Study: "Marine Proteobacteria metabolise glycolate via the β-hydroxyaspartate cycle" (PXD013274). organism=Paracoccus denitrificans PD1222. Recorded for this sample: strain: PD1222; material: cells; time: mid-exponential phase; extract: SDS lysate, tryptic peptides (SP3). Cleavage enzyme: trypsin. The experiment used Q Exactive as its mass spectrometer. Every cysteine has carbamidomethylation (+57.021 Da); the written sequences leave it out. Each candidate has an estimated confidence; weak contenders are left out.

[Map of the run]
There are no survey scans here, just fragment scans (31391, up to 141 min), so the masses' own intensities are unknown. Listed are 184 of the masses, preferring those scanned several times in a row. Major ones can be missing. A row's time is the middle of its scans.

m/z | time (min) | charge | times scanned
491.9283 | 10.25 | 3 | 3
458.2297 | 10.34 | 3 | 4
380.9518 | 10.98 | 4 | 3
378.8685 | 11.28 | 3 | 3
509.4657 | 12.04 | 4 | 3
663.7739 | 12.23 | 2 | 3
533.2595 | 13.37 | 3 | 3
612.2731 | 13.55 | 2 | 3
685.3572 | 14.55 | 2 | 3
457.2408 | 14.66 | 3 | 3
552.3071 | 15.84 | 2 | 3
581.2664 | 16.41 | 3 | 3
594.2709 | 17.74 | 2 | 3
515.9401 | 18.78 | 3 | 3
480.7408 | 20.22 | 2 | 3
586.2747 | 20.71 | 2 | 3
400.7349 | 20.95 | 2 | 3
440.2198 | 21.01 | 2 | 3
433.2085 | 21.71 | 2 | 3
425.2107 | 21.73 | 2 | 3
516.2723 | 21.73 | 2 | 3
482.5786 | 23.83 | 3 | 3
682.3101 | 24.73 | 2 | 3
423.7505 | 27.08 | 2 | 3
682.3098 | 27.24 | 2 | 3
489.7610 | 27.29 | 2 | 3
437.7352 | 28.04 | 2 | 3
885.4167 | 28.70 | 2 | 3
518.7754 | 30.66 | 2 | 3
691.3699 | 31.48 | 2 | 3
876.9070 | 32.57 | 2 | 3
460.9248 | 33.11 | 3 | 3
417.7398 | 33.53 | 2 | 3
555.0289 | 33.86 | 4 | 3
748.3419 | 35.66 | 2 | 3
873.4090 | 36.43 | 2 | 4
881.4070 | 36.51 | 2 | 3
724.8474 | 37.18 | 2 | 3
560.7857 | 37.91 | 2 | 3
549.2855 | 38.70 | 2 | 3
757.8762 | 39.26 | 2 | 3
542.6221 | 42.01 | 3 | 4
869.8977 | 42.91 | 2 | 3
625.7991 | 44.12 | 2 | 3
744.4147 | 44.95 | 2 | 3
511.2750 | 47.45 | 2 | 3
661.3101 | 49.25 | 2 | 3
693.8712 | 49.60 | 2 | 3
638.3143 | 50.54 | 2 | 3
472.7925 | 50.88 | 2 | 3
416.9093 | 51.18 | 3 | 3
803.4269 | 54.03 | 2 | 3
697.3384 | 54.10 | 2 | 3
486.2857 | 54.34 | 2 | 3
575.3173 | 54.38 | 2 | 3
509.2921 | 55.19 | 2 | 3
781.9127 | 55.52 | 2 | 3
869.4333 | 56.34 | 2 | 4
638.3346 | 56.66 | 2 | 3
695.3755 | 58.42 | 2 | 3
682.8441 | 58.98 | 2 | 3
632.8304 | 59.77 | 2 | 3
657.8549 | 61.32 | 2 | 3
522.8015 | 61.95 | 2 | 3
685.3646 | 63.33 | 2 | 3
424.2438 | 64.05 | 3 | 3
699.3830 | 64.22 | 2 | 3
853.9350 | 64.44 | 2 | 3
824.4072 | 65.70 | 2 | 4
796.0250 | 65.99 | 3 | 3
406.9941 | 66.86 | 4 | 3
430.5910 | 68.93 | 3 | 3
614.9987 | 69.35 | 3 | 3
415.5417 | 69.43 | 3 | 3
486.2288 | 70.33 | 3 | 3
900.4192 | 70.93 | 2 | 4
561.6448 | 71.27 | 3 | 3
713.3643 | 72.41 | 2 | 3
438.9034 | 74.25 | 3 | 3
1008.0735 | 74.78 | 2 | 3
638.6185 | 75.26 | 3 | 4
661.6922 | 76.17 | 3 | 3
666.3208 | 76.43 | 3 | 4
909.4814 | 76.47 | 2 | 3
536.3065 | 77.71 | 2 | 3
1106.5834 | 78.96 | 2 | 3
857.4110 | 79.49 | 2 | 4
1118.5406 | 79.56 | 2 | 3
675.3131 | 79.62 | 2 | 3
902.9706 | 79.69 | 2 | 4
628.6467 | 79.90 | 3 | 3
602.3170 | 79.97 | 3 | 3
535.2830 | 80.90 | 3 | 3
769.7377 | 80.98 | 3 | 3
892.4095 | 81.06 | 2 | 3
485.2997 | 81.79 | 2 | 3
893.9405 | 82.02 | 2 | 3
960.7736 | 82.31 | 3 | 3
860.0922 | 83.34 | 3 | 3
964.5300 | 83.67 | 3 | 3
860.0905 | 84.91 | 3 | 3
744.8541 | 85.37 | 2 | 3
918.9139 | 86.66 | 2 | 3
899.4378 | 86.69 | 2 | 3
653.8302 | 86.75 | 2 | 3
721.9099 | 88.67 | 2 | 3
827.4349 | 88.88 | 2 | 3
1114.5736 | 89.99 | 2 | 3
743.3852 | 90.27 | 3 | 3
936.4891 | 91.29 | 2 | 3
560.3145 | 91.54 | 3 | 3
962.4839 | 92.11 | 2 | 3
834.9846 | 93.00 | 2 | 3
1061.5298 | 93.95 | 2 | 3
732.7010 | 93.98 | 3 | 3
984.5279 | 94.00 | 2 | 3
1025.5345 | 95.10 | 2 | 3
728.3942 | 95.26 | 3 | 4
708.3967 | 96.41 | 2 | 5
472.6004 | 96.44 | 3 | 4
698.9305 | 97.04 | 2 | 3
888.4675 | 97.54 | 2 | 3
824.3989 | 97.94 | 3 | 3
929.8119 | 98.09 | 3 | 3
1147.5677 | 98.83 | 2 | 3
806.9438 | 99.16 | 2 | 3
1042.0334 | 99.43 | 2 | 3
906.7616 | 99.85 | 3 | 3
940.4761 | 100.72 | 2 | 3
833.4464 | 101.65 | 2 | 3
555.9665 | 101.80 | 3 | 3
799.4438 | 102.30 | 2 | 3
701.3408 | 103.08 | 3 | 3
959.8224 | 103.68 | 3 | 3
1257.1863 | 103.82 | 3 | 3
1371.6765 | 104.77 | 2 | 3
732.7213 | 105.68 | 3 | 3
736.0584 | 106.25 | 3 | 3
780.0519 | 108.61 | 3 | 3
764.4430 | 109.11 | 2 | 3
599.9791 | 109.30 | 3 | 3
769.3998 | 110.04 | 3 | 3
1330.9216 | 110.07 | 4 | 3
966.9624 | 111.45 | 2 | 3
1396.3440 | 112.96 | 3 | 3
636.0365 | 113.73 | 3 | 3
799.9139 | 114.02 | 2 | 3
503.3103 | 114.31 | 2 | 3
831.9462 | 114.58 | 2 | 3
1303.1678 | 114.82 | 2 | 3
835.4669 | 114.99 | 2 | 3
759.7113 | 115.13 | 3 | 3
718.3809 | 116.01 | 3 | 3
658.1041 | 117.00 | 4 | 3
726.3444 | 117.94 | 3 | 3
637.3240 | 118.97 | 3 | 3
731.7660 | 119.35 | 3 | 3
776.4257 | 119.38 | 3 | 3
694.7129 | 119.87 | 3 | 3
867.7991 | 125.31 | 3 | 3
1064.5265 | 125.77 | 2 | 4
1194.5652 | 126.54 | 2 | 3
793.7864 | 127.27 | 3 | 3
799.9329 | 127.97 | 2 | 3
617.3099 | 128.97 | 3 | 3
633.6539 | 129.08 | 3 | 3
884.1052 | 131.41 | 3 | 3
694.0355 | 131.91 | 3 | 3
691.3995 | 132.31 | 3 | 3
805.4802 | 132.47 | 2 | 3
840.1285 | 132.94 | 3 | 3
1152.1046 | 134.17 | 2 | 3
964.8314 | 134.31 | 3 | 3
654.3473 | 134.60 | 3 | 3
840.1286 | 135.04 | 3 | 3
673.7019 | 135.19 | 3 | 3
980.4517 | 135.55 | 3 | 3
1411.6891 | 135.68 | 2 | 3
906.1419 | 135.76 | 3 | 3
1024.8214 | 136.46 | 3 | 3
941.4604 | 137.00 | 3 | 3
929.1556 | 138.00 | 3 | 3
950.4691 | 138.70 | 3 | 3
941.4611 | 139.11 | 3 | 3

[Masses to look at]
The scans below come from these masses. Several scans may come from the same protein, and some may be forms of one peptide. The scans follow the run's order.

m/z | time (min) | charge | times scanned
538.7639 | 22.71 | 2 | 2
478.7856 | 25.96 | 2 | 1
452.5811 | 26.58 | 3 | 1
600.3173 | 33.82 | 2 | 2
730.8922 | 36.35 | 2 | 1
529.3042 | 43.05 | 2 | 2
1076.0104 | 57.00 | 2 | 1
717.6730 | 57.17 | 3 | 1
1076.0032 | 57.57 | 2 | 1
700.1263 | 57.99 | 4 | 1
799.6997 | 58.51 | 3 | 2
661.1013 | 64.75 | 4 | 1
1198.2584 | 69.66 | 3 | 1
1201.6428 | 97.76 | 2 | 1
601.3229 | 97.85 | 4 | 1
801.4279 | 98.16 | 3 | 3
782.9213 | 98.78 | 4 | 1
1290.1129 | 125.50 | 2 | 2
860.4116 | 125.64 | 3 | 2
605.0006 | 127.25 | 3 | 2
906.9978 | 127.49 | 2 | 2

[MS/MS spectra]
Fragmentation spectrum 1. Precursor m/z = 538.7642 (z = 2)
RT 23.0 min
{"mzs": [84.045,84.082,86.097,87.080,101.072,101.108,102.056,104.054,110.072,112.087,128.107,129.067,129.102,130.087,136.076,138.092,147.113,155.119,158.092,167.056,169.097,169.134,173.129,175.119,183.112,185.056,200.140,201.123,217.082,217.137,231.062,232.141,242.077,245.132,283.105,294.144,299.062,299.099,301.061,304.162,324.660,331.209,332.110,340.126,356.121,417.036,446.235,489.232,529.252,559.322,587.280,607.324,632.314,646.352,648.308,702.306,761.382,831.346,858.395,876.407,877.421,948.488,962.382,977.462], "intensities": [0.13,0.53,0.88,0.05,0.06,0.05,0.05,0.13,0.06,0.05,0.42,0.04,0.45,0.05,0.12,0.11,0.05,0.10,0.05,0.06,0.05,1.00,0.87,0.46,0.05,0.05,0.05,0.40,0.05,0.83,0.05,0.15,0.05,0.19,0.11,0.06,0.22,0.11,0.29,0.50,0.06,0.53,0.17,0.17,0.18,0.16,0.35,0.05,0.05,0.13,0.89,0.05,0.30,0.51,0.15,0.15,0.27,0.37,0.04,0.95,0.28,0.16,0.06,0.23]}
Top hit: VTDDSIDVGR (99%)
From: Glyceraldehyde-3-phosphate dehydrogenase (Pden_4465, A1BAI5)
Annotation: y(1) at 175.119; y(2) at 232.141; y(3) at 331.209; y(4) at 446.235; y(5) at 559.322; y(6) at 646.352; y(7) at 761.382; y(8) at 876.407; y(9) at 977.462; y(9)++ at 489.232; b(2) at 201.123; y(1)-NH3 at 158.092; y(8)-H2O at 858.395; b(2)-H2O at 183.112; a(2) at 173.129; TDD internal at 332.110; imm L/I at 86.097; imm R-NH3 at 112.087

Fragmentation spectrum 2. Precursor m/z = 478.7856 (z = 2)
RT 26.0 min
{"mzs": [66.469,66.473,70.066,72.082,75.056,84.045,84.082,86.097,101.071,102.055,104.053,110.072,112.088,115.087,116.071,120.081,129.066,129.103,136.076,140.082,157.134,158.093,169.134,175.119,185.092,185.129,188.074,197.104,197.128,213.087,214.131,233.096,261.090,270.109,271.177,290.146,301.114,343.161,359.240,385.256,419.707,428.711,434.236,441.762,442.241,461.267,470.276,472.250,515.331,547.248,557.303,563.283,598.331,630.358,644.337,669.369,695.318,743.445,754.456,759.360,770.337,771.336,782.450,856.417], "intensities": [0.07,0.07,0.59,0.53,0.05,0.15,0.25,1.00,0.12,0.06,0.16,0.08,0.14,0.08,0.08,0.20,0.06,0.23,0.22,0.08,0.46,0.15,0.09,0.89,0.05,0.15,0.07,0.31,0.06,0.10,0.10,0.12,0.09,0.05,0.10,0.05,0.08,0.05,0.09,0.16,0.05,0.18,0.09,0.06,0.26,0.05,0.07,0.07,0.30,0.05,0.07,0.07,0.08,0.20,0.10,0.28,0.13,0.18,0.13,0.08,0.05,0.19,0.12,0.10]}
Top hit: GRLDGVAIR (99%)
From: Glyceraldehyde-3-phosphate dehydrogenase (Pden_4465, A1BAI5)
Annotation: y(1) at 175.119; y(3) at 359.240; y(5) at 515.331; y(6) at 630.358; y(7) at 743.445; b(2) at 214.131; b(4) at 442.241; b(6) at 598.331; b(7) at 669.369; b(8) at 782.450; y(1)-NH3 at 158.093; y(2)-NH3 at 271.177; y(8)-NH3++ at 441.762; b(2)-NH3 at 197.104; a(8) at 754.456; parent-NH3++ at 470.276; AI-CO internal at 157.134; AI internal at 185.129; DGVA internal at 343.161; imm V at 72.082; imm L/I at 86.097; imm R-NH3 at 112.088

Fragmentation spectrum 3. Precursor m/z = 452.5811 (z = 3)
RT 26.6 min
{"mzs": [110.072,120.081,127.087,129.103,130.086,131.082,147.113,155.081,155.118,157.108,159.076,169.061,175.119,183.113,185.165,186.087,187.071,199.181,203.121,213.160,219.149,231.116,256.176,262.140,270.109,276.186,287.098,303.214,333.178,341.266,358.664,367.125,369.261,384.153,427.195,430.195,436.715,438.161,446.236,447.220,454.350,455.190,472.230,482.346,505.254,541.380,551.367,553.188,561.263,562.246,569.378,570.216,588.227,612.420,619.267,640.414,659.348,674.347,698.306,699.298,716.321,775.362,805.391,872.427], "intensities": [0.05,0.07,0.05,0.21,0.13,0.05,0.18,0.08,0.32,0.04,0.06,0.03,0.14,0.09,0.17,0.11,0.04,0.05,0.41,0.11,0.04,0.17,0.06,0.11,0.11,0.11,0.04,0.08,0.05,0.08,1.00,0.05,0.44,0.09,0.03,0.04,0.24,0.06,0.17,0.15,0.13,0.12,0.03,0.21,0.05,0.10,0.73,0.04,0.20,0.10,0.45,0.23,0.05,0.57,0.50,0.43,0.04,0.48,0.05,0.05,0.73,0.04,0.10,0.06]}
Top hit: RVLISAPGDNADK (99%)
From: Glyceraldehyde-3-phosphate dehydrogenase (Pden_4465, A1BAI5)
Annotation: y(1) at 147.113; y(2) at 262.140; y(3) at 333.178; y(4) at 447.220; y(5) at 562.246; y(6) at 619.267; y(7) at 716.321; y(7)++ at 358.664; b(2) at 256.176; b(3) at 369.261; b(4) at 482.346; b(5) at 569.378; b(6) at 640.414; y(1)-H2O at 129.103; y(1)-NH3 at 130.086; y(4)-NH3 at 430.195; y(7)-H2O at 698.306; y(7)-NH3 at 699.298; b(2)-NH3++ at 120.081; b(5)-H2O at 551.367; b(5)-H2O++ at 276.186; a(3) at 341.266; a(4) at 454.350; a(5) at 541.380; a(6) at 612.420; PG-CO internal at 127.087; SA-CO internal at 131.082; PG internal at 155.081; SA internal at 159.076; VL-CO internal at 185.165; NA internal at 186.087; AD internal at 187.071; VL internal at 213.160; PGD internal at 270.109; GDN internal at 287.098; PGDN internal at 384.153; PGDNA internal at 455.190; PGDNAD internal at 570.216

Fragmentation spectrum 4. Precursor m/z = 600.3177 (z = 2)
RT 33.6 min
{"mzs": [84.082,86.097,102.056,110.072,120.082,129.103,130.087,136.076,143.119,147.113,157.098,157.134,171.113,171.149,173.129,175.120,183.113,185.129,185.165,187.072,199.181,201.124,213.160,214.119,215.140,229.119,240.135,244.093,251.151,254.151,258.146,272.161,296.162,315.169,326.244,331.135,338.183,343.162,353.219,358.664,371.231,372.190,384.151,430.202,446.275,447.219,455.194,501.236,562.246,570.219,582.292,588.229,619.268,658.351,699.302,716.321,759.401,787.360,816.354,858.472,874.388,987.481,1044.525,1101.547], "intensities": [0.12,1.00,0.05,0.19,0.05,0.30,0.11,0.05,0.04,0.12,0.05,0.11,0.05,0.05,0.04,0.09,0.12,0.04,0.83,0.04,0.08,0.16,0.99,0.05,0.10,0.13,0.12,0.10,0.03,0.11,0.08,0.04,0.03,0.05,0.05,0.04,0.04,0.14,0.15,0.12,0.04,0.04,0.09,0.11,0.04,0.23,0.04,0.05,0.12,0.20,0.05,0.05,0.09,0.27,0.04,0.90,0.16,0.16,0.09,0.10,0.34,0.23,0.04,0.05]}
Compared with scan 3, the neutral mass is about 156.10 Da lighter. Shared peaks include scan 3's y(1), y(4), y(5), y(6), y(7) and y(7)++. Shifted by that mass: scan 3's b(3) to 213.160 (b(2) here), b(4) to 326.244 (b(3) here).
Top hit: VLISAPGDNADK (99%)
From: Glyceraldehyde-3-phosphate dehydrogenase (Pden_4465, A1BAI5)
Annotation: y(1) at 147.113; y(4) at 447.219; y(5) at 562.246; y(6) at 619.268; y(7) at 716.321; y(7)++ at 358.664; y(8) at 787.360; y(9) at 874.388; y(10) at 987.481; b(2) at 213.160; b(3) at 326.244; y(1)-H2O at 129.103; y(1)-NH3 at 130.087; y(3)-H2O at 315.169; a(2) at 185.165; IS-CO internal at 173.129; IS-H2O internal at 183.113; AD internal at 187.072; IS internal at 201.124; ISA-H2O internal at 254.151; ISA internal at 272.161; PGDN internal at 384.151; PGDNAD internal at 570.219; imm K-NH3 at 84.082; imm L/I at 86.097
Probably mixed in: VGGEVTPDTLGR (2+), giving b(2) at 157.098; y(1) at 175.120; b(3) at 214.119; b(4) at 343.162; y(4) at 446.275; y(6) at 658.351; y(7) at 759.401; y(8) at 858.472; y(11) at 1101.547

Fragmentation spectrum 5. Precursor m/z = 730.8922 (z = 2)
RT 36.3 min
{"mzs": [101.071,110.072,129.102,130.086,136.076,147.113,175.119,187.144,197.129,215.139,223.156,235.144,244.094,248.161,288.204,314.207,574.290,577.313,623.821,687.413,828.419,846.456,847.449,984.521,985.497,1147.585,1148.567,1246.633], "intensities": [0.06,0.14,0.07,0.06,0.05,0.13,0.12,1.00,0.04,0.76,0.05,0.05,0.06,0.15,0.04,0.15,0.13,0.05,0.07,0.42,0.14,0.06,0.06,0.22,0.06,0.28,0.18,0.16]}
Top hit: TIVYGVNHDTLTK (99%)
From: Glyceraldehyde-3-phosphate dehydrogenase (Pden_4465, A1BAI5)
Annotation: y(1) at 147.113; y(2) at 248.161; y(5) at 577.313; y(7) at 828.419; y(9) at 984.521; y(10) at 1147.585; y(10)++ at 574.290; y(11) at 1246.633; y(11)++ at 623.821; b(2) at 215.139; b(3) at 314.207; y(1)-H2O at 129.102; y(1)-NH3 at 130.086; b(2)-H2O at 197.129; a(2) at 187.144; imm H at 110.072; imm Y at 136.076

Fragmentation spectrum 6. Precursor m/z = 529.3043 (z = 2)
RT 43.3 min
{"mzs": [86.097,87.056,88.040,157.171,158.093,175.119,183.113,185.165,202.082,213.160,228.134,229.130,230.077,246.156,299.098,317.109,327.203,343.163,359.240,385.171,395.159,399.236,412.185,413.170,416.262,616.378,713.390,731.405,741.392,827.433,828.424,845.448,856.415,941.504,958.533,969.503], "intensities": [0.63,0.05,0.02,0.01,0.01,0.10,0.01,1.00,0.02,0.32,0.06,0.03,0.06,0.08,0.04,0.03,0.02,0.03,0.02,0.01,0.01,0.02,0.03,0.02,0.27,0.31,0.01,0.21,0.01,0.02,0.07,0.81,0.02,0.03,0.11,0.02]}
Top hit: VLNDSIGIAR (99%)
From: Glyceraldehyde-3-phosphate dehydrogenase (Pden_4465, A1BAI5)
Annotation: y(1) at 175.119; y(2) at 246.156; y(3) at 359.240; y(4) at 416.262; y(6) at 616.378; y(7) at 731.405; y(8) at 845.448; y(9) at 958.533; b(2) at 213.160; b(3) at 327.203; y(1)-NH3 at 158.093; y(2)-NH3 at 229.130; y(4)-NH3 at 399.236; y(7)-H2O at 713.390; y(8)-H2O at 827.433; y(8)-NH3 at 828.424; y(9)-NH3 at 941.504; a(2) at 185.165; ND-CO internal at 202.082; LN internal at 228.134; ND internal at 230.077; NDS-H2O internal at 299.098; NDS internal at 317.109; LND internal at 343.163; imm L/I at 86.097; imm N at 87.056; imm D at 88.040

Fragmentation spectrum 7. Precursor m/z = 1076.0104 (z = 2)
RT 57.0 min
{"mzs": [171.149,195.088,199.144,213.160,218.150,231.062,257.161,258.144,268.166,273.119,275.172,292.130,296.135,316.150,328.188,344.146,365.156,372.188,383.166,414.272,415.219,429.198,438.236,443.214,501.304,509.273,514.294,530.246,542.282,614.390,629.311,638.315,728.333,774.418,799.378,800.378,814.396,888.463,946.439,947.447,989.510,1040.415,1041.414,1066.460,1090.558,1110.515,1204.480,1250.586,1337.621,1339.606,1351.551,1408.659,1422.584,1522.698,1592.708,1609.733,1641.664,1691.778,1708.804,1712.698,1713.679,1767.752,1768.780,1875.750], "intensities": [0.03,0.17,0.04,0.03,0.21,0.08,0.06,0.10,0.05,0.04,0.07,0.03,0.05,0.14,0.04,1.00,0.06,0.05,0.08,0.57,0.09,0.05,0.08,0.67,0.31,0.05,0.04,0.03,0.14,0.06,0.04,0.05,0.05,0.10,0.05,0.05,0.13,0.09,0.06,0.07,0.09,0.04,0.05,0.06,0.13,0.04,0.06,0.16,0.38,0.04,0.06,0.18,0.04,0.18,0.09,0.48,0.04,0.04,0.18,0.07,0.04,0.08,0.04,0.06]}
Top hit: DDIVVSNASCTTNCLSPVAK (99%)
From: Glyceraldehyde-3-phosphate dehydrogenase (Pden_4465, A1BAI5)
Annotation: y(2) at 218.150; y(4) at 414.272; y(5) at 501.304; y(6) at 614.390; y(7) at 774.418; y(8) at 888.463; y(9) at 989.510; y(10) at 1090.558; y(11) at 1250.586; y(12) at 1337.621; y(13) at 1408.659; y(14) at 1522.698; y(15) at 1609.733; y(16) at 1708.804; b(2) at 231.062; b(3) at 344.146; b(4) at 443.214; b(5) at 542.282; b(6) at 629.311; b(8) at 814.396; y(15)-NH3 at 1592.708; y(16)-NH3 at 1691.778; a(3) at 316.150; a(4) at 415.219; VV-CO internal at 171.149; VV internal at 199.144; IV internal at 213.160; PVA internal at 268.166; SNA internal at 273.119; DIV internal at 328.188; VSNA internal at 372.188
Probably mixed in: HGTSPTFAFYGDDDEAYQK (2+), giving b(2) at 195.088; y(2) at 275.172; b(3) at 296.135; b(4) at 383.166; y(3) at 438.236; y(4) at 509.273; y(5) at 638.315; b(7) at 728.333; b(8) at 799.378; b(9) at 946.439; y(9) at 1040.415

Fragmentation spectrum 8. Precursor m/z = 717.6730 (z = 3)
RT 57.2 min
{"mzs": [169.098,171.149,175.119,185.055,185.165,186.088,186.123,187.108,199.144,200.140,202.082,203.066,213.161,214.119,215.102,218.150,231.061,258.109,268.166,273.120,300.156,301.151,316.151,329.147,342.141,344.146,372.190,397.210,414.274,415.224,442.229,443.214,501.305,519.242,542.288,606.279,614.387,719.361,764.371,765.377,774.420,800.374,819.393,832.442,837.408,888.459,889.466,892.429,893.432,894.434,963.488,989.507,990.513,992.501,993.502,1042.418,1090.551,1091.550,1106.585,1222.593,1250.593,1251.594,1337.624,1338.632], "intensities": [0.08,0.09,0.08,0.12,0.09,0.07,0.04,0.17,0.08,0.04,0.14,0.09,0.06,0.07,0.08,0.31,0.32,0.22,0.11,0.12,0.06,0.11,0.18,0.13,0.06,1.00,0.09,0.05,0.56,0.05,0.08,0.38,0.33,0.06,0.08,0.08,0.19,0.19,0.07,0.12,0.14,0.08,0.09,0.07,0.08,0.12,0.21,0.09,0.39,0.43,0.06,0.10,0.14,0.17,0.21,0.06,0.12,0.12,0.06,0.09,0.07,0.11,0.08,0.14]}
Same neutral mass as scan 7, at another charge and at about the same time. Recurring here: that scan's y(5), y(6), y(7), y(8), y(9), y(10), y(11) and y(12).
Top hit: DDIVVSNASCTTNCLSPVAK (99%)
From: Glyceraldehyde-3-phosphate dehydrogenase (Pden_4465, A1BAI5)
Annotation: y(2) at 218.150; y(4) at 414.274; y(5) at 501.305; y(6) at 614.387; y(7) at 774.420; y(8) at 888.459; y(9) at 989.507; y(10) at 1090.551; y(11) at 1250.593; y(12) at 1337.624; b(2) at 231.061; b(3) at 344.146; b(4) at 443.214; b(5) at 542.288; y(2)-H2O at 200.140; a(2) at 203.066; a(3) at 316.151; VS-H2O internal at 169.098; VV-CO internal at 171.149; IV-CO internal at 185.165; NA internal at 186.088; VS internal at 187.108; VV internal at 199.144; SN internal at 202.082; IV internal at 213.161; PVA internal at 268.166; SNA internal at 273.120; VSN internal at 301.151; VSNA internal at 372.190; y(10) 13C at 1091.550
Probably mixed in: AADALVGAGFGAAGER (2+), giving y(1) at 175.119; b(3) at 258.109; b(4) at 329.147; b(5) at 442.229; y(8) at 764.371; y(10) at 892.429

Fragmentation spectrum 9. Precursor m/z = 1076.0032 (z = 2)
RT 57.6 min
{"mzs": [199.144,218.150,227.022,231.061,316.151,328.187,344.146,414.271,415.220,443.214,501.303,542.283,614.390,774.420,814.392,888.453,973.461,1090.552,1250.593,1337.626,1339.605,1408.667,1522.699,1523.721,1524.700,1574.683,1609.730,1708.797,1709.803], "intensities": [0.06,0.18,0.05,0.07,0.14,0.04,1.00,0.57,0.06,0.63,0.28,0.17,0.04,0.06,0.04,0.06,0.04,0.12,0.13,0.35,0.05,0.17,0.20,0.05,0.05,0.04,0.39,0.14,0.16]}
The same neutral mass as scan 8, in a different charge state and at about the same time. Shared peaks include that scan's y(4), y(5), y(6), y(7), y(8), y(10), y(11) and y(12).
Top hit: DDIVVSNASCTTNCLSPVAK (99%)
From: Glyceraldehyde-3-phosphate dehydrogenase (Pden_4465, A1BAI5)
Annotation: y(2) at 218.150; y(4) at 414.271; y(5) at 501.303; y(6) at 614.390; y(7) at 774.420; y(8) at 888.453; y(10) at 1090.552; y(11) at 1250.593; y(12) at 1337.626; y(13) at 1408.667; y(14) at 1522.699; y(15) at 1609.730; y(16) at 1708.797; b(2) at 231.061; b(3) at 344.146; b(4) at 443.214; b(5) at 542.283; b(8) at 814.392; a(3) at 316.151; a(4) at 415.220; VV internal at 199.144; DIV internal at 328.187; y(16) 13C at 1709.803

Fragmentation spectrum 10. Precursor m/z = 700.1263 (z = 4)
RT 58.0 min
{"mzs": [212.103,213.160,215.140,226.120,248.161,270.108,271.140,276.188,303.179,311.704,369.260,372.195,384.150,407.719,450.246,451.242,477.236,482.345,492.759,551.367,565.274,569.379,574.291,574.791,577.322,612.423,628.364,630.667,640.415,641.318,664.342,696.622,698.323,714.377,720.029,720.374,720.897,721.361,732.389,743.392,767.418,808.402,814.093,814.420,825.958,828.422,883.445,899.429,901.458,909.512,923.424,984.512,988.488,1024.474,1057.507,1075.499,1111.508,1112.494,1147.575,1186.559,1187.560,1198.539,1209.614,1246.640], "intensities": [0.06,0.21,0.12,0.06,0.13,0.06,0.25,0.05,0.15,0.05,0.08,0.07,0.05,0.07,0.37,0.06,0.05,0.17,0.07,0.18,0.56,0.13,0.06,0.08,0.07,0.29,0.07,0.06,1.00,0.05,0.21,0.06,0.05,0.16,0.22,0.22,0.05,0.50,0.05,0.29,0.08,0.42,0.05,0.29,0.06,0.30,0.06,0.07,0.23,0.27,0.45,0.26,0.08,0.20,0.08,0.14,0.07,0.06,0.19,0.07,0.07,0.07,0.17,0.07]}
Relative to scan 5, the neutral mass is about 1336.71 Da heavier. The peaks in common include scan 5's y(2), y(5), y(7), y(9), y(10), y(10)++ and y(11).
Top hit: RVLISAPGDNADKTIVYGVNHDTLTK (99%)
From: Glyceraldehyde-3-phosphate dehydrogenase (Pden_4465, A1BAI5)
Annotation: y(2) at 248.161; y(5) at 577.322; y(6) at 714.377; y(7) at 828.422; y(9) at 984.512; y(9)++ at 492.759; y(10) at 1147.575; y(10)++ at 574.291; y(11) at 1246.640; y(20)+++ at 720.029; b(3) at 369.260; b(4) at 482.345; b(5) at 569.379; b(6) at 640.415; b(9) at 909.512; b(12) at 1209.614; b(16)++ at 825.958; b(5)-H2O at 551.367; b(5)-H2O++ at 276.188; b(6)-H2O++ at 311.704; b(15)-H2O++ at 767.418; a(6) at 612.423; APG internal at 226.120; PGD internal at 270.108; GVN internal at 271.140; PGDN internal at 384.150; y(10)++ 13C at 574.791
Probably mixed in: LRMNIDASSSTDSGVDFGAR (3+), giving y(3) at 303.179; y(4) at 450.246; y(5) at 565.274; b(5) at 628.364; y(6) at 664.342; y(7) at 721.361; b(6) at 743.392; b(7) at 814.420; b(8) at 901.458; y(9) at 923.424; b(9) at 988.488; y(10) at 1024.474; y(11) at 1111.508; y(12) at 1198.539

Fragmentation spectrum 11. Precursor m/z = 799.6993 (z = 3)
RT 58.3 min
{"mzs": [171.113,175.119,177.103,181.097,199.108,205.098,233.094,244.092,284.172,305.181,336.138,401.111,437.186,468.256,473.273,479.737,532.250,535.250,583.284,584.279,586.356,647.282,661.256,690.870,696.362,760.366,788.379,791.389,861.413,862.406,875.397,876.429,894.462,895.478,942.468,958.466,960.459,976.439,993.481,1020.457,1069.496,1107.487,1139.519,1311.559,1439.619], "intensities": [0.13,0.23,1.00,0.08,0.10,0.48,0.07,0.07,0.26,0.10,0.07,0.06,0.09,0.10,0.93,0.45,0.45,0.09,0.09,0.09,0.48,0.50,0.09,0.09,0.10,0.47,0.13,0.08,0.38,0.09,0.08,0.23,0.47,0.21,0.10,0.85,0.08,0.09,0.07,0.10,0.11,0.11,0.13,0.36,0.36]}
Top hit: GFMTTIHSYTGDQPTLDTM[Oxidation]HK (99%)
From: Glyceraldehyde-3-phosphate dehydrogenase (Pden_4465, A1BAI5)
Annotation: y(2) at 284.172; y(4) at 532.250; y(5) at 647.282; y(6) at 760.366; y(7) at 861.413; y(8) at 958.466; y(8)++ at 479.737; b(2) at 205.098; b(3) at 336.138; b(4) at 437.186; b(7) at 788.379; b(10) at 1139.519; b(12) at 1311.559; b(13) at 1439.619; y(4)-CH4SO at 468.256; y(5)-CH4SO at 583.284; y(8)-CH4SO at 894.462; y(9)-NH3 at 1069.496; y(9)-NH3++ at 535.250; b(9)-H2O at 1020.457; a(2) at 177.103; PT-CO internal at 171.113; PT-H2O internal at 181.097; PT internal at 199.108; MT internal at 233.094; DQ internal at 244.092

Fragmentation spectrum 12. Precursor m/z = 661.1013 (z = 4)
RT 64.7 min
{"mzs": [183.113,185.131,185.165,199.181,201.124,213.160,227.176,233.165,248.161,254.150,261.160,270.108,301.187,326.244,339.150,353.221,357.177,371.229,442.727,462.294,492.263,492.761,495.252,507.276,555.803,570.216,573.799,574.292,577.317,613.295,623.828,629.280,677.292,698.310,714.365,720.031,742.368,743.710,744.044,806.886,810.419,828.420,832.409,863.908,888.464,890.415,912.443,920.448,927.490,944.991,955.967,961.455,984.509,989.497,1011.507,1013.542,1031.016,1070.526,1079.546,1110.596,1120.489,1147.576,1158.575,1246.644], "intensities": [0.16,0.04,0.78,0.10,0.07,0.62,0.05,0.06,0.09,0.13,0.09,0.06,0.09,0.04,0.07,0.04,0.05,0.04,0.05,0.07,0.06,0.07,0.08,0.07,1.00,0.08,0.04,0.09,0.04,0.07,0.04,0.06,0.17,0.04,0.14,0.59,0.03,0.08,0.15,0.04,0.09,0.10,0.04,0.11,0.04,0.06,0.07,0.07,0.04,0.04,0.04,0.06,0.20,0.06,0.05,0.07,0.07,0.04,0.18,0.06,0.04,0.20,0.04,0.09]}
Against scan 10, the neutral mass is about 156.10 Da lighter. Shared peaks include that scan's y(5), y(7), y(9), y(9)++, y(10), y(10)++, y(11) and y(20)+++. Moved by the same mass: that scan's b(3) to 213.160 (b(2) here), b(4) to 326.244 (b(3) here).
Top hit: VLISAPGDNADKTIVYGVNHDTLTK (99%)
From: Glyceraldehyde-3-phosphate dehydrogenase (Pden_4465, A1BAI5)
Annotation: y(2) at 248.161; y(4) at 462.294; y(5) at 577.317; y(7) at 828.420; y(8) at 927.490; y(9) at 984.509; y(9)++ at 492.761; y(10) at 1147.576; y(10)++ at 574.292; y(11) at 1246.644; y(11)++ at 623.828; y(17)++ at 944.991; y(19)++ at 1031.016; y(20)++ at 1079.546; y(20)+++ at 720.031; y(21)+++ at 743.710; y(22)++ at 1158.575; y(23)+++ at 810.419; b(2) at 213.160; b(3) at 326.244; y(20)-H2O++ at 1070.526; a(2) at 185.165; IS-H2O internal at 183.113; LI-CO internal at 199.181; IS internal at 201.124; LI internal at 227.176; PGD internal at 270.108; PGDNAD internal at 570.216; y(21)+++ 13C at 744.044

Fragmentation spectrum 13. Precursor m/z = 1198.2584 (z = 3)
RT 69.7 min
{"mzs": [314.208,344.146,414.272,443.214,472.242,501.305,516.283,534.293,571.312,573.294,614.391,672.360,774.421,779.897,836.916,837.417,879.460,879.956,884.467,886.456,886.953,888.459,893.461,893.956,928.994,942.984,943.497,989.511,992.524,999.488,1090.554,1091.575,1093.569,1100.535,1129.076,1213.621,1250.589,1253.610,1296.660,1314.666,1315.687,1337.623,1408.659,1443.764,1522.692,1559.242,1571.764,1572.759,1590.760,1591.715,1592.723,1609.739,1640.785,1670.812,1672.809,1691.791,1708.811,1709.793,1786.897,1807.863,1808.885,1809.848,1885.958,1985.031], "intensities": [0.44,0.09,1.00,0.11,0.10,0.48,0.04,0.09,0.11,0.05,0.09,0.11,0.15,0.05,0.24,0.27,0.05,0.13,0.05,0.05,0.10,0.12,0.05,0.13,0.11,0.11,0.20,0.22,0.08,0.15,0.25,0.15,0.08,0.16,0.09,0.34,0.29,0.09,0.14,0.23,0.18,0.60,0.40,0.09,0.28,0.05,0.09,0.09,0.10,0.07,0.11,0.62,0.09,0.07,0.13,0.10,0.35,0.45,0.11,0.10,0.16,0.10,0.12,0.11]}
Compared with scan 7, this peptide measures about 1441.75 Da heavier. Recurring here: scan 7's y(9), y(10), y(11), y(12), y(13), y(14), y(15) and y(16). Moved by the same mass: scan 7's b(2) to 1672.809 (b(15) here).
Top hit: TIVYGVNHDTLTKDDIVVSNASCTTNCLSPVAK (99%)
From: Glyceraldehyde-3-phosphate dehydrogenase (Pden_4465, A1BAI5)
Annotation: y(4) at 414.272; y(5) at 501.305; y(6) at 614.391; y(7) at 774.421; y(8) at 888.459; y(9) at 989.511; y(10) at 1090.554; y(11) at 1250.589; y(12) at 1337.623; y(13) at 1408.659; y(14) at 1522.692; y(15) at 1609.739; y(16) at 1708.811; y(17) at 1807.863; b(3) at 314.208; b(5) at 534.293; b(8) at 884.467; b(9) at 999.488; b(10) at 1100.535; b(11) at 1213.621; b(12) at 1314.666; b(15) at 1672.809; b(15)++ at 836.916; b(16)++ at 893.461; b(17)++ at 942.984; b(18)++ at 992.524; y(15)-H2O at 1591.715; y(15)-NH3 at 1592.723; y(16)-NH3 at 1691.791; b(5)-H2O at 516.283; b(12)-H2O at 1296.660; DDI internal at 344.146; DDIV internal at 443.214; KDDI internal at 472.242; b(15)++ 13C at 837.417

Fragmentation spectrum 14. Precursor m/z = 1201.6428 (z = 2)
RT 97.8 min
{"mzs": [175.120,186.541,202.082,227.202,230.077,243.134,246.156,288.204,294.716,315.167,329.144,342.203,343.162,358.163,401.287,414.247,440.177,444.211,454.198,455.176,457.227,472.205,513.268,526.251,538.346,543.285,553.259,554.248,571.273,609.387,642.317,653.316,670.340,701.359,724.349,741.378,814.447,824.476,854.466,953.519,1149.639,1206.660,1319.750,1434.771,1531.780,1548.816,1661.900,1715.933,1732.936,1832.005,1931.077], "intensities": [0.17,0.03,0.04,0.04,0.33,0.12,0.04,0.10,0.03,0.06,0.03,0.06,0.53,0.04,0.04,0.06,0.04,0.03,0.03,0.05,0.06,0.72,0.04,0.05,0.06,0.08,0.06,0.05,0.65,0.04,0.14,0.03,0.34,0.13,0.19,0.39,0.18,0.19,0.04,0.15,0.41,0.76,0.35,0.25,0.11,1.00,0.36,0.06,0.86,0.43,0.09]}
Top hit: NDIEVVAINDLGPVETNAHLLR (99%)
From: Glyceraldehyde-3-phosphate dehydrogenase (Pden_4465, A1BAI5)
Annotation: y(1) at 175.120; y(2) at 288.204; y(3) at 401.287; y(4) at 538.346; y(5) at 609.387; y(7) at 824.476; y(8) at 953.519; y(10) at 1149.639; y(11) at 1206.660; y(12) at 1319.750; y(13) at 1434.771; y(14) at 1548.816; y(15) at 1661.900; y(16) at 1732.936; y(17) at 1832.005; y(18) at 1931.077; b(2) at 230.077; b(3) at 343.162; b(4) at 472.205; b(5) at 571.273; b(6) at 670.340; b(7) at 741.378; b(8) at 854.466; y(14)-NH3 at 1531.780; b(4)-H2O at 454.198; b(4)-NH3 at 455.176; b(5)-H2O at 553.259; b(5)-NH3 at 554.248; b(6)-NH3 at 653.316; b(7)-NH3 at 724.349; a(2) at 202.082; a(3) at 315.167; a(4) at 444.211; IE internal at 243.134; IEV internal at 342.203; DIE internal at 358.163; DIEV internal at 457.227

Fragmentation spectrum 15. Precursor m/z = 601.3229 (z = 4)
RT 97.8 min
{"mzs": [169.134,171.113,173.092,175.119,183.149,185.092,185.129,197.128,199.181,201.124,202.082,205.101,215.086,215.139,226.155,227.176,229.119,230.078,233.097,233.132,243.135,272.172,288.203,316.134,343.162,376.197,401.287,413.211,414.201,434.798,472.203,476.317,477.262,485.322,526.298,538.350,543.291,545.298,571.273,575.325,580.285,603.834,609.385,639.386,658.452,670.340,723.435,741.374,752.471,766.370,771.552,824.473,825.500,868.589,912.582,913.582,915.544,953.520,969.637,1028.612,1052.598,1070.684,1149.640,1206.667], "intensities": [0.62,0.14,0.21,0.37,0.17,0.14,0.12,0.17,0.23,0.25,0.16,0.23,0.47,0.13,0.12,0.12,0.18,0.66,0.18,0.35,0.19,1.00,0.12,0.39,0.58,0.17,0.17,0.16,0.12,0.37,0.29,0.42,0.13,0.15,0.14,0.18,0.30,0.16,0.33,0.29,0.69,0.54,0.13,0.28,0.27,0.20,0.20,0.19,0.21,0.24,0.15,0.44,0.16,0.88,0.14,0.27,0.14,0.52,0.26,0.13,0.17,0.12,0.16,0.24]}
The same neutral mass as scan 14, at another charge and at about the same time. Recurring here: scan 14's y(2), y(3), y(4), y(5), y(7), y(8), y(10) and y(11).
Top hit: NDIEVVAINDLGPVETNAHLLR (99%)
From: Glyceraldehyde-3-phosphate dehydrogenase (Pden_4465, A1BAI5)
Annotation: y(1) at 175.119; y(2) at 288.203; y(3) at 401.287; y(4) at 538.350; y(5) at 609.385; y(6) at 723.435; y(7) at 824.473; y(8) at 953.520; y(8)++ at 477.262; y(9) at 1052.598; y(10) at 1149.640; y(10)++ at 575.325; y(11) at 1206.667; y(11)++ at 603.834; b(2) at 230.078; b(3) at 343.162; b(4) at 472.203; b(5) at 571.273; b(6) at 670.340; b(7) at 741.374; a(2) at 202.082; AIND internal at 414.201

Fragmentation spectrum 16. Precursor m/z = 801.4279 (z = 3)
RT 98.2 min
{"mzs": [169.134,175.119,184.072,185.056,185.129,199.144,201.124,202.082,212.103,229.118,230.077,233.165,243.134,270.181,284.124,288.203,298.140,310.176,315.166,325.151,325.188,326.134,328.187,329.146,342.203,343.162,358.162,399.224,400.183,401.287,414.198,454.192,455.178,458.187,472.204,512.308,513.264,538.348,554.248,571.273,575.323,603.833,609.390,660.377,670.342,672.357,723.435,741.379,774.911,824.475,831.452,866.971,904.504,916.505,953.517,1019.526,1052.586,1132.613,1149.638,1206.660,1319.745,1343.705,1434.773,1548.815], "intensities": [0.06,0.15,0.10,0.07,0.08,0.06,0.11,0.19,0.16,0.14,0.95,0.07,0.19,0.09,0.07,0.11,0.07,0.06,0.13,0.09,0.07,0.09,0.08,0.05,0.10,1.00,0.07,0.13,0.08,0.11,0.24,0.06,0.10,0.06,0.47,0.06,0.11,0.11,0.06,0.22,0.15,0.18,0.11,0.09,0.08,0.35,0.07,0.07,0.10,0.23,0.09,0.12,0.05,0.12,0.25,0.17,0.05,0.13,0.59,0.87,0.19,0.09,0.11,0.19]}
Same neutral mass as scan 15, in a different charge state and at about the same time. Recurring here: that scan's y(5), y(7), y(8), y(9), y(10), y(10)++, y(11) and y(11)++.
Top hit: NDIEVVAINDLGPVETNAHLLR (99%)
From: Glyceraldehyde-3-phosphate dehydrogenase (Pden_4465, A1BAI5)
Annotation: y(1) at 175.119; y(2) at 288.203; y(3) at 401.287; y(4) at 538.348; y(5) at 609.390; y(7) at 824.475; y(8) at 953.517; y(9) at 1052.586; y(10) at 1149.638; y(10)++ at 575.323; y(11) at 1206.660; y(11)++ at 603.833; y(12) at 1319.745; y(12)++ at 660.377; y(13) at 1434.773; y(14) at 1548.815; y(14)++ at 774.911; y(15)++ at 831.452; y(16)++ at 866.971; y(17)++ at 916.505; b(2) at 230.077; b(3) at 343.162; b(4) at 472.204; b(5) at 571.273; b(6) at 670.342; b(7) at 741.379; y(10)-NH3 at 1132.613; b(3)-H2O at 325.151; b(3)-NH3 at 326.134; b(4)-H2O at 454.192; b(4)-NH3 at 455.178; b(5)-NH3 at 554.248; a(2) at 202.082; a(3) at 315.166; AI internal at 185.129; VV internal at 199.144; DI-CO internal at 201.124; DI internal at 229.118; IE internal at 243.134; VVA internal at 270.181; EVV-H2O internal at 310.176; EVV internal at 328.187; IEV internal at 342.203; DIE internal at 358.162; EVVA internal at 399.224; NDLG internal at 400.183; AIND internal at 414.198

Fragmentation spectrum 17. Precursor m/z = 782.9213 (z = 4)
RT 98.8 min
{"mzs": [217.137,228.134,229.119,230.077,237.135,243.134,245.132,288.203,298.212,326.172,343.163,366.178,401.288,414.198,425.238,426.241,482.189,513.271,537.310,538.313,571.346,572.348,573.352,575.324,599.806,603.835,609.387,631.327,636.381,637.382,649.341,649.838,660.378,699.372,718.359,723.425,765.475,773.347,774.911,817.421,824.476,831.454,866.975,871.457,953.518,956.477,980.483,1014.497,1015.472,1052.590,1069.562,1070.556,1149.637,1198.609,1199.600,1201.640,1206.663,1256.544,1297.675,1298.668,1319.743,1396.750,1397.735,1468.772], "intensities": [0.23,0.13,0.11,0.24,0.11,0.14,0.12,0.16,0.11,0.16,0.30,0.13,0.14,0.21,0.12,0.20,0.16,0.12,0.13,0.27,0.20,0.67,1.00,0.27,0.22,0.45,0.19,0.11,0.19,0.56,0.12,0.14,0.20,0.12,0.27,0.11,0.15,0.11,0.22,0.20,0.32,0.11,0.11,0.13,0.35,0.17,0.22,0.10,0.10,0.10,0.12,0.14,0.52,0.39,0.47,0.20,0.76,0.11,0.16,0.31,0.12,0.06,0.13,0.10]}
Against scan 14, the neutral mass is about 726.39 Da heavier. The peaks in common include scan 14's y(2), y(3), y(5), y(7), y(8), y(10), y(11) and y(12). Shifted by that mass: scan 14's b(2) to 956.477 (b(9) here), b(3) to 1069.562 (b(10) here), b(4) to 1198.609 (b(11) here), b(5) to 1297.675 (b(12) here), b(6) to 1396.750 (b(13) here).
Top hit: AIIESGRNDIEVVAINDLGPVETNAHLLR (99%)
From: Glyceraldehyde-3-phosphate dehydrogenase (Pden_4465, A1BAI5)
Annotation: y(2) at 288.203; y(3) at 401.288; y(5) at 609.387; y(6) at 723.425; y(7) at 824.476; y(8) at 953.518; y(9) at 1052.590; y(10) at 1149.637; y(10)++ at 575.324; y(11) at 1206.663; y(11)++ at 603.835; y(12) at 1319.743; y(12)++ at 660.378; y(14)++ at 774.911; y(15)++ at 831.454; y(16)++ at 866.975; y(22)++ at 1201.640; b(3) at 298.212; b(9) at 956.477; b(10) at 1069.562; b(11) at 1198.609; b(11)++ at 599.806; b(12) at 1297.675; b(12)++ at 649.341; b(13) at 1396.750; b(28)-H2O++ at 1468.772; IN internal at 228.134; DI internal at 229.119; ND internal at 230.077; IE internal at 243.134; PVE internal at 326.172; NDI internal at 343.163; AIND internal at 414.198; b(12)++ 13C at 649.838; b(10) 13C at 1070.556
Probably mixed in: SPEANYLPGPDDIYVSPDMIR (3+), giving y(5) at 631.327; y(6) at 718.359; y(7) at 817.421; y(8) at 980.483; b(12) at 1256.544

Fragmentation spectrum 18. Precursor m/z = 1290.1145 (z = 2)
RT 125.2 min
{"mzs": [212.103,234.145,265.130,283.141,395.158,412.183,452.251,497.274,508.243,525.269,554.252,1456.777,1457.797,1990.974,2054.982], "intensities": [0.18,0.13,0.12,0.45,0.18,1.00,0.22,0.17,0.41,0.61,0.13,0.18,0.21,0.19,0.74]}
Top hit: NPAELPWGDIDVIM[Oxidation]ECTGIFASK (90%)
From: Glyceraldehyde-3-phosphate dehydrogenase (Pden_4465, A1BAI5)
Annotation: y(2) at 234.145; y(4) at 452.251; y(18) at 2054.982; b(2) at 212.103; b(3) at 283.141; b(4) at 412.183; b(5) at 525.269; b(3)-H2O at 265.130; b(4)-NH3 at 395.158; b(5)-NH3 at 508.243; a(5) at 497.274

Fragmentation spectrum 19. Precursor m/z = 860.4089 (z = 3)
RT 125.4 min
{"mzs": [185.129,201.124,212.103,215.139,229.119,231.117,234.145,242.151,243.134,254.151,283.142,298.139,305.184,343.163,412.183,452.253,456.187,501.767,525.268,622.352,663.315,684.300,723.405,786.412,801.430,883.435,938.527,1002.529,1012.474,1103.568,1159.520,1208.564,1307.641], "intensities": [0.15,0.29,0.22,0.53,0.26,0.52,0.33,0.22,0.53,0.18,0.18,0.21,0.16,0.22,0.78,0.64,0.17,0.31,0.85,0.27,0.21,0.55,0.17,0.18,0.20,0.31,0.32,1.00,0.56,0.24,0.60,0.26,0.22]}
Same neutral mass as scan 18, in a different charge state and at about the same time. The peaks in common include scan 18's b(2), b(3), b(4), b(5), y(2) and y(4).
Top hit: NPAELPWGDIDVIM[Oxidation]ECTGIFASK (99%)
From: Glyceraldehyde-3-phosphate dehydrogenase (Pden_4465, A1BAI5)
Annotation: y(2) at 234.145; y(3) at 305.184; y(4) at 452.253; y(6) at 622.352; y(7) at 723.405; y(8) at 883.435; y(9) at 1012.474; y(10) at 1159.520; b(2) at 212.103; b(3) at 283.142; b(4) at 412.183; b(5) at 525.268; b(11) at 1208.564; b(12) at 1307.641; DI-CO internal at 201.124; EL-CO internal at 215.139; DI internal at 229.119; EL internal at 243.134; PAE internal at 298.139; PWGD internal at 456.187; PWGDID internal at 684.300

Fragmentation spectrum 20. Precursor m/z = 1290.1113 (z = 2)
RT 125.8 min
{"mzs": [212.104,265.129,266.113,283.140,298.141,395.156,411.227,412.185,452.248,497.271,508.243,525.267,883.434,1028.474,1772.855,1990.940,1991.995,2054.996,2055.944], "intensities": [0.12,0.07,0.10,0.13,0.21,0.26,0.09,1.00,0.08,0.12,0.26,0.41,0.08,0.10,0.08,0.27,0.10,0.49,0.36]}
The same neutral mass as scan 19, in a different charge state and at about the same time. Recurring here: that scan's b(2), b(3), b(4), b(5), y(4) and y(8).
Top hit: NPAELPWGDIDVIM[Oxidation]ECTGIFASK (90%)
From: Glyceraldehyde-3-phosphate dehydrogenase (Pden_4465, A1BAI5)
Annotation: y(4) at 452.248; y(8) at 883.434; b(2) at 212.104; b(3) at 283.140; b(4) at 412.185; b(5) at 525.267; b(3)-H2O at 265.129; b(3)-NH3 at 266.113; b(4)-NH3 at 395.156; b(5)-NH3 at 508.243; a(5) at 497.271; PAE internal at 298.141; PAEL internal at 411.227

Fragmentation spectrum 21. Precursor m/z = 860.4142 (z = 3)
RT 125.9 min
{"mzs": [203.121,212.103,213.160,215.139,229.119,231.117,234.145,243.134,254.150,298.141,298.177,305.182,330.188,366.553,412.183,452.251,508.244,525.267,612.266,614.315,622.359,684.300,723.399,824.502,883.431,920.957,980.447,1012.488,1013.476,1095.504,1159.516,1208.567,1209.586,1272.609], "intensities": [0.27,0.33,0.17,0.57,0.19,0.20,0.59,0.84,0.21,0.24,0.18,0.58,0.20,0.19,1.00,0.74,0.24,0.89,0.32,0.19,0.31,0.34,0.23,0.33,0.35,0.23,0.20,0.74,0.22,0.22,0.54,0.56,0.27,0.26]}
The same neutral mass as scan 18, in a different charge state. Recurring here: that scan's b(2), b(4), b(5), y(2) and y(4).
Top hit: NPAELPWGDIDVIM[Oxidation]ECTGIFASK (99%)
From: Glyceraldehyde-3-phosphate dehydrogenase (Pden_4465, A1BAI5)
Annotation: y(2) at 234.145; y(3) at 305.182; y(4) at 452.251; y(6) at 622.359; y(7) at 723.399; y(8) at 883.431; y(9) at 1012.488; y(10) at 1159.516; y(11) at 1272.609; b(2) at 212.103; b(4) at 412.183; b(5) at 525.267; b(9) at 980.447; b(11) at 1208.567; b(5)-NH3 at 508.244; VI internal at 213.160; EL-CO internal at 215.139; DI internal at 229.119; EL internal at 243.134; PAE internal at 298.141; PWGDID internal at 684.300

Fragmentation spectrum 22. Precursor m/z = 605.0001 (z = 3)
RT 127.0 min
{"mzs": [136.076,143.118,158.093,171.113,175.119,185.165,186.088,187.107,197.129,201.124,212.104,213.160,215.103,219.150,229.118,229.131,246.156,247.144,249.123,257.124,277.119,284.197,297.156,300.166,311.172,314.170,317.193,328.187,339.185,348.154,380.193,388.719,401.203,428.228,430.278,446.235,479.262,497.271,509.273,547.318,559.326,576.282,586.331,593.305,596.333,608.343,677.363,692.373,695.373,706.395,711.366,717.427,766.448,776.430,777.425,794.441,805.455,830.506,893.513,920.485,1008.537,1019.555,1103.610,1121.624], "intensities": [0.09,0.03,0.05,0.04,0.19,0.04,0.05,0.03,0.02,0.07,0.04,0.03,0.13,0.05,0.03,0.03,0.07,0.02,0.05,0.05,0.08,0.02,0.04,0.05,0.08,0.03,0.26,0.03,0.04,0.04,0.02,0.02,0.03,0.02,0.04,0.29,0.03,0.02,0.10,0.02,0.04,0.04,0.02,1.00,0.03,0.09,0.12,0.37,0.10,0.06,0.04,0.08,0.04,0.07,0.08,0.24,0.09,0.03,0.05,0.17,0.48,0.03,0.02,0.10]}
Top hit: VPTPNVSVVDLVFEAAR (99%)
From: Glyceraldehyde-3-phosphate dehydrogenase (Pden_4465, A1BAI5)
Annotation: y(1) at 175.119; y(2) at 246.156; y(3) at 317.193; y(4) at 446.235; y(5) at 593.305; y(5)++ at 297.156; y(6) at 692.373; y(7) at 805.455; y(8) at 920.485; y(9) at 1019.555; b(2) at 197.129; b(5) at 509.273; b(6) at 608.343; b(7) at 695.373; b(8) at 794.441; b(9) at 893.513; b(10) at 1008.537; b(11) at 1121.624; y(1)-NH3 at 158.093; y(2)-NH3 at 229.131; y(3)-NH3 at 300.166; y(4)-H2O at 428.228; y(5)-NH3 at 576.282; b(7)-H2O at 677.363; b(8)-H2O at 776.430; b(11)-H2O at 1103.610; a(8) at 766.448; LV-CO internal at 185.165; VS internal at 187.107; DL-CO internal at 201.124; PN internal at 212.104; LV internal at 213.160; VD internal at 215.103; VF-CO internal at 219.150; DL internal at 229.118; VF internal at 247.144; FE-CO internal at 249.123; FE internal at 277.119; PNV internal at 311.172; VVD internal at 314.170; VDL internal at 328.187; FEA internal at 348.154; SVVD internal at 401.203; PNVSV internal at 497.271

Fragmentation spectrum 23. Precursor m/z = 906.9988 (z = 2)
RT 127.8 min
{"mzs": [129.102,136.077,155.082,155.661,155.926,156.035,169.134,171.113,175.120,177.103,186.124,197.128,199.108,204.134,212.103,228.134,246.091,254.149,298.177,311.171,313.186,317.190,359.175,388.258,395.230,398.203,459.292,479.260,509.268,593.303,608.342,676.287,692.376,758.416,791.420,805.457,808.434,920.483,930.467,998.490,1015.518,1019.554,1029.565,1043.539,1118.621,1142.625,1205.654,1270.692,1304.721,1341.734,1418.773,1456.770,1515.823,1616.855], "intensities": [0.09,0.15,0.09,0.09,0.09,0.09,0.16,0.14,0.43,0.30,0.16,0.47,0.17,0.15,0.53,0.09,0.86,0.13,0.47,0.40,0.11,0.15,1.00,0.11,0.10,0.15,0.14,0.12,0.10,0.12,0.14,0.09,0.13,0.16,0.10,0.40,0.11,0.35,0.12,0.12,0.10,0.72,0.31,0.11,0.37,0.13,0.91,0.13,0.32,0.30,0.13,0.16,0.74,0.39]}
The same neutral mass as scan 22, at another charge. Shared peaks include that scan's b(6), y(1), y(3), y(5), y(6), y(7), y(8) and y(9).
Top hit: VPTPNVSVVDLVFEAAR (99%)
From: Glyceraldehyde-3-phosphate dehydrogenase (Pden_4465, A1BAI5)
Annotation: y(1) at 175.120; y(3) at 317.190; y(5) at 593.303; y(6) at 692.376; y(7) at 805.457; y(8) at 920.483; y(9) at 1019.554; y(10) at 1118.621; y(11) at 1205.654; y(12) at 1304.721; y(13) at 1418.773; y(14) at 1515.823; y(14)++ at 758.416; y(15) at 1616.855; b(2) at 197.128; b(3) at 298.177; b(4) at 395.230; b(5) at 509.268; b(6) at 608.342; a(2) at 169.134; PT-CO internal at 171.113; PT internal at 199.108; PN internal at 212.103; PNV internal at 311.171; PNVS internal at 398.203

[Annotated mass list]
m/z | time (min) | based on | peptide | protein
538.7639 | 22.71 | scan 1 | VTDDSIDVGR | Glyceraldehyde-3-phosphate dehydrogenase (A1BAI5)
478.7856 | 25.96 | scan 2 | GRLDGVAIR | Glyceraldehyde-3-phosphate dehydrogenase (A1BAI5)
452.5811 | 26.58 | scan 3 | RVLISAPGDNADK | Glyceraldehyde-3-phosphate dehydrogenase (A1BAI5)
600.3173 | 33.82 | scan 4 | VLISAPGDNADK | Glyceraldehyde-3-phosphate dehydrogenase (A1BAI5)
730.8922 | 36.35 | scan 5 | TIVYGVNHDTLTK | Glyceraldehyde-3-phosphate dehydrogenase (A1BAI5)
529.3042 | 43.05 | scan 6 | VLNDSIGIAR | Glyceraldehyde-3-phosphate dehydrogenase (A1BAI5)
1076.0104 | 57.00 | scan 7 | DDIVVSNASCTTNCLSPVAK | Glyceraldehyde-3-phosphate dehydrogenase (A1BAI5)
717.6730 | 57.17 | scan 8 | DDIVVSNASCTTNCLSPVAK | Glyceraldehyde-3-phosphate dehydrogenase (A1BAI5)
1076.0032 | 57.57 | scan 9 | DDIVVSNASCTTNCLSPVAK | Glyceraldehyde-3-phosphate dehydrogenase (A1BAI5)
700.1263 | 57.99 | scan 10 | RVLISAPGDNADKTIVYGVNHDTLTK | Glyceraldehyde-3-phosphate dehydrogenase (A1BAI5)
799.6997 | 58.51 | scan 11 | GFMTTIHSYTGDQPTLDTM[Oxidation]HK | Glyceraldehyde-3-phosphate dehydrogenase (A1BAI5)
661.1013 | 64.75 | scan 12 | VLISAPGDNADKTIVYGVNHDTLTK | Glyceraldehyde-3-phosphate dehydrogenase (A1BAI5)
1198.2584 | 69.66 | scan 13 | TIVYGVNHDTLTKDDIVVSNASCTTNCLSPVAK | Glyceraldehyde-3-phosphate dehydrogenase (A1BAI5)
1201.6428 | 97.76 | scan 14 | NDIEVVAINDLGPVETNAHLLR | Glyceraldehyde-3-phosphate dehydrogenase (A1BAI5)
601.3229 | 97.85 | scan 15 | NDIEVVAINDLGPVETNAHLLR | Glyceraldehyde-3-phosphate dehydrogenase (A1BAI5)
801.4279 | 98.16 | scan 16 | NDIEVVAINDLGPVETNAHLLR | Glyceraldehyde-3-phosphate dehydrogenase (A1BAI5)
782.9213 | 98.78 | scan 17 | AIIESGRNDIEVVAINDLGPVETNAHLLR | Glyceraldehyde-3-phosphate dehydrogenase (A1BAI5)
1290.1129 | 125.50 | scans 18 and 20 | NPAELPWGDIDVIM[Oxidation]ECTGIFASK | Glyceraldehyde-3-phosphate dehydrogenase (A1BAI5)
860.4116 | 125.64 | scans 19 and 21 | NPAELPWGDIDVIM[Oxidation]ECTGIFASK | Glyceraldehyde-3-phosphate dehydrogenase (A1BAI5)
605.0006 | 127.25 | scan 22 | VPTPNVSVVDLVFEAAR | Glyceraldehyde-3-phosphate dehydrogenase (A1BAI5)
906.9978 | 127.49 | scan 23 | VPTPNVSVVDLVFEAAR | Glyceraldehyde-3-phosphate dehydrogenase (A1BAI5)

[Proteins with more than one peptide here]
- Scans 1, 2, 3, 4, 5, 6, 7, 8, 9, 10, 11, 12, 13, 14, 15, 16, 17, 18, 19, 20, 21, 22 and 23: 15 peptides of Glyceraldehyde-3-phosphate dehydrogenase (Pden_4465, A1BAI5). These scans cover residues 20-48, 62-71, 81-103, 116-192 and 224-249 of its 333 residues.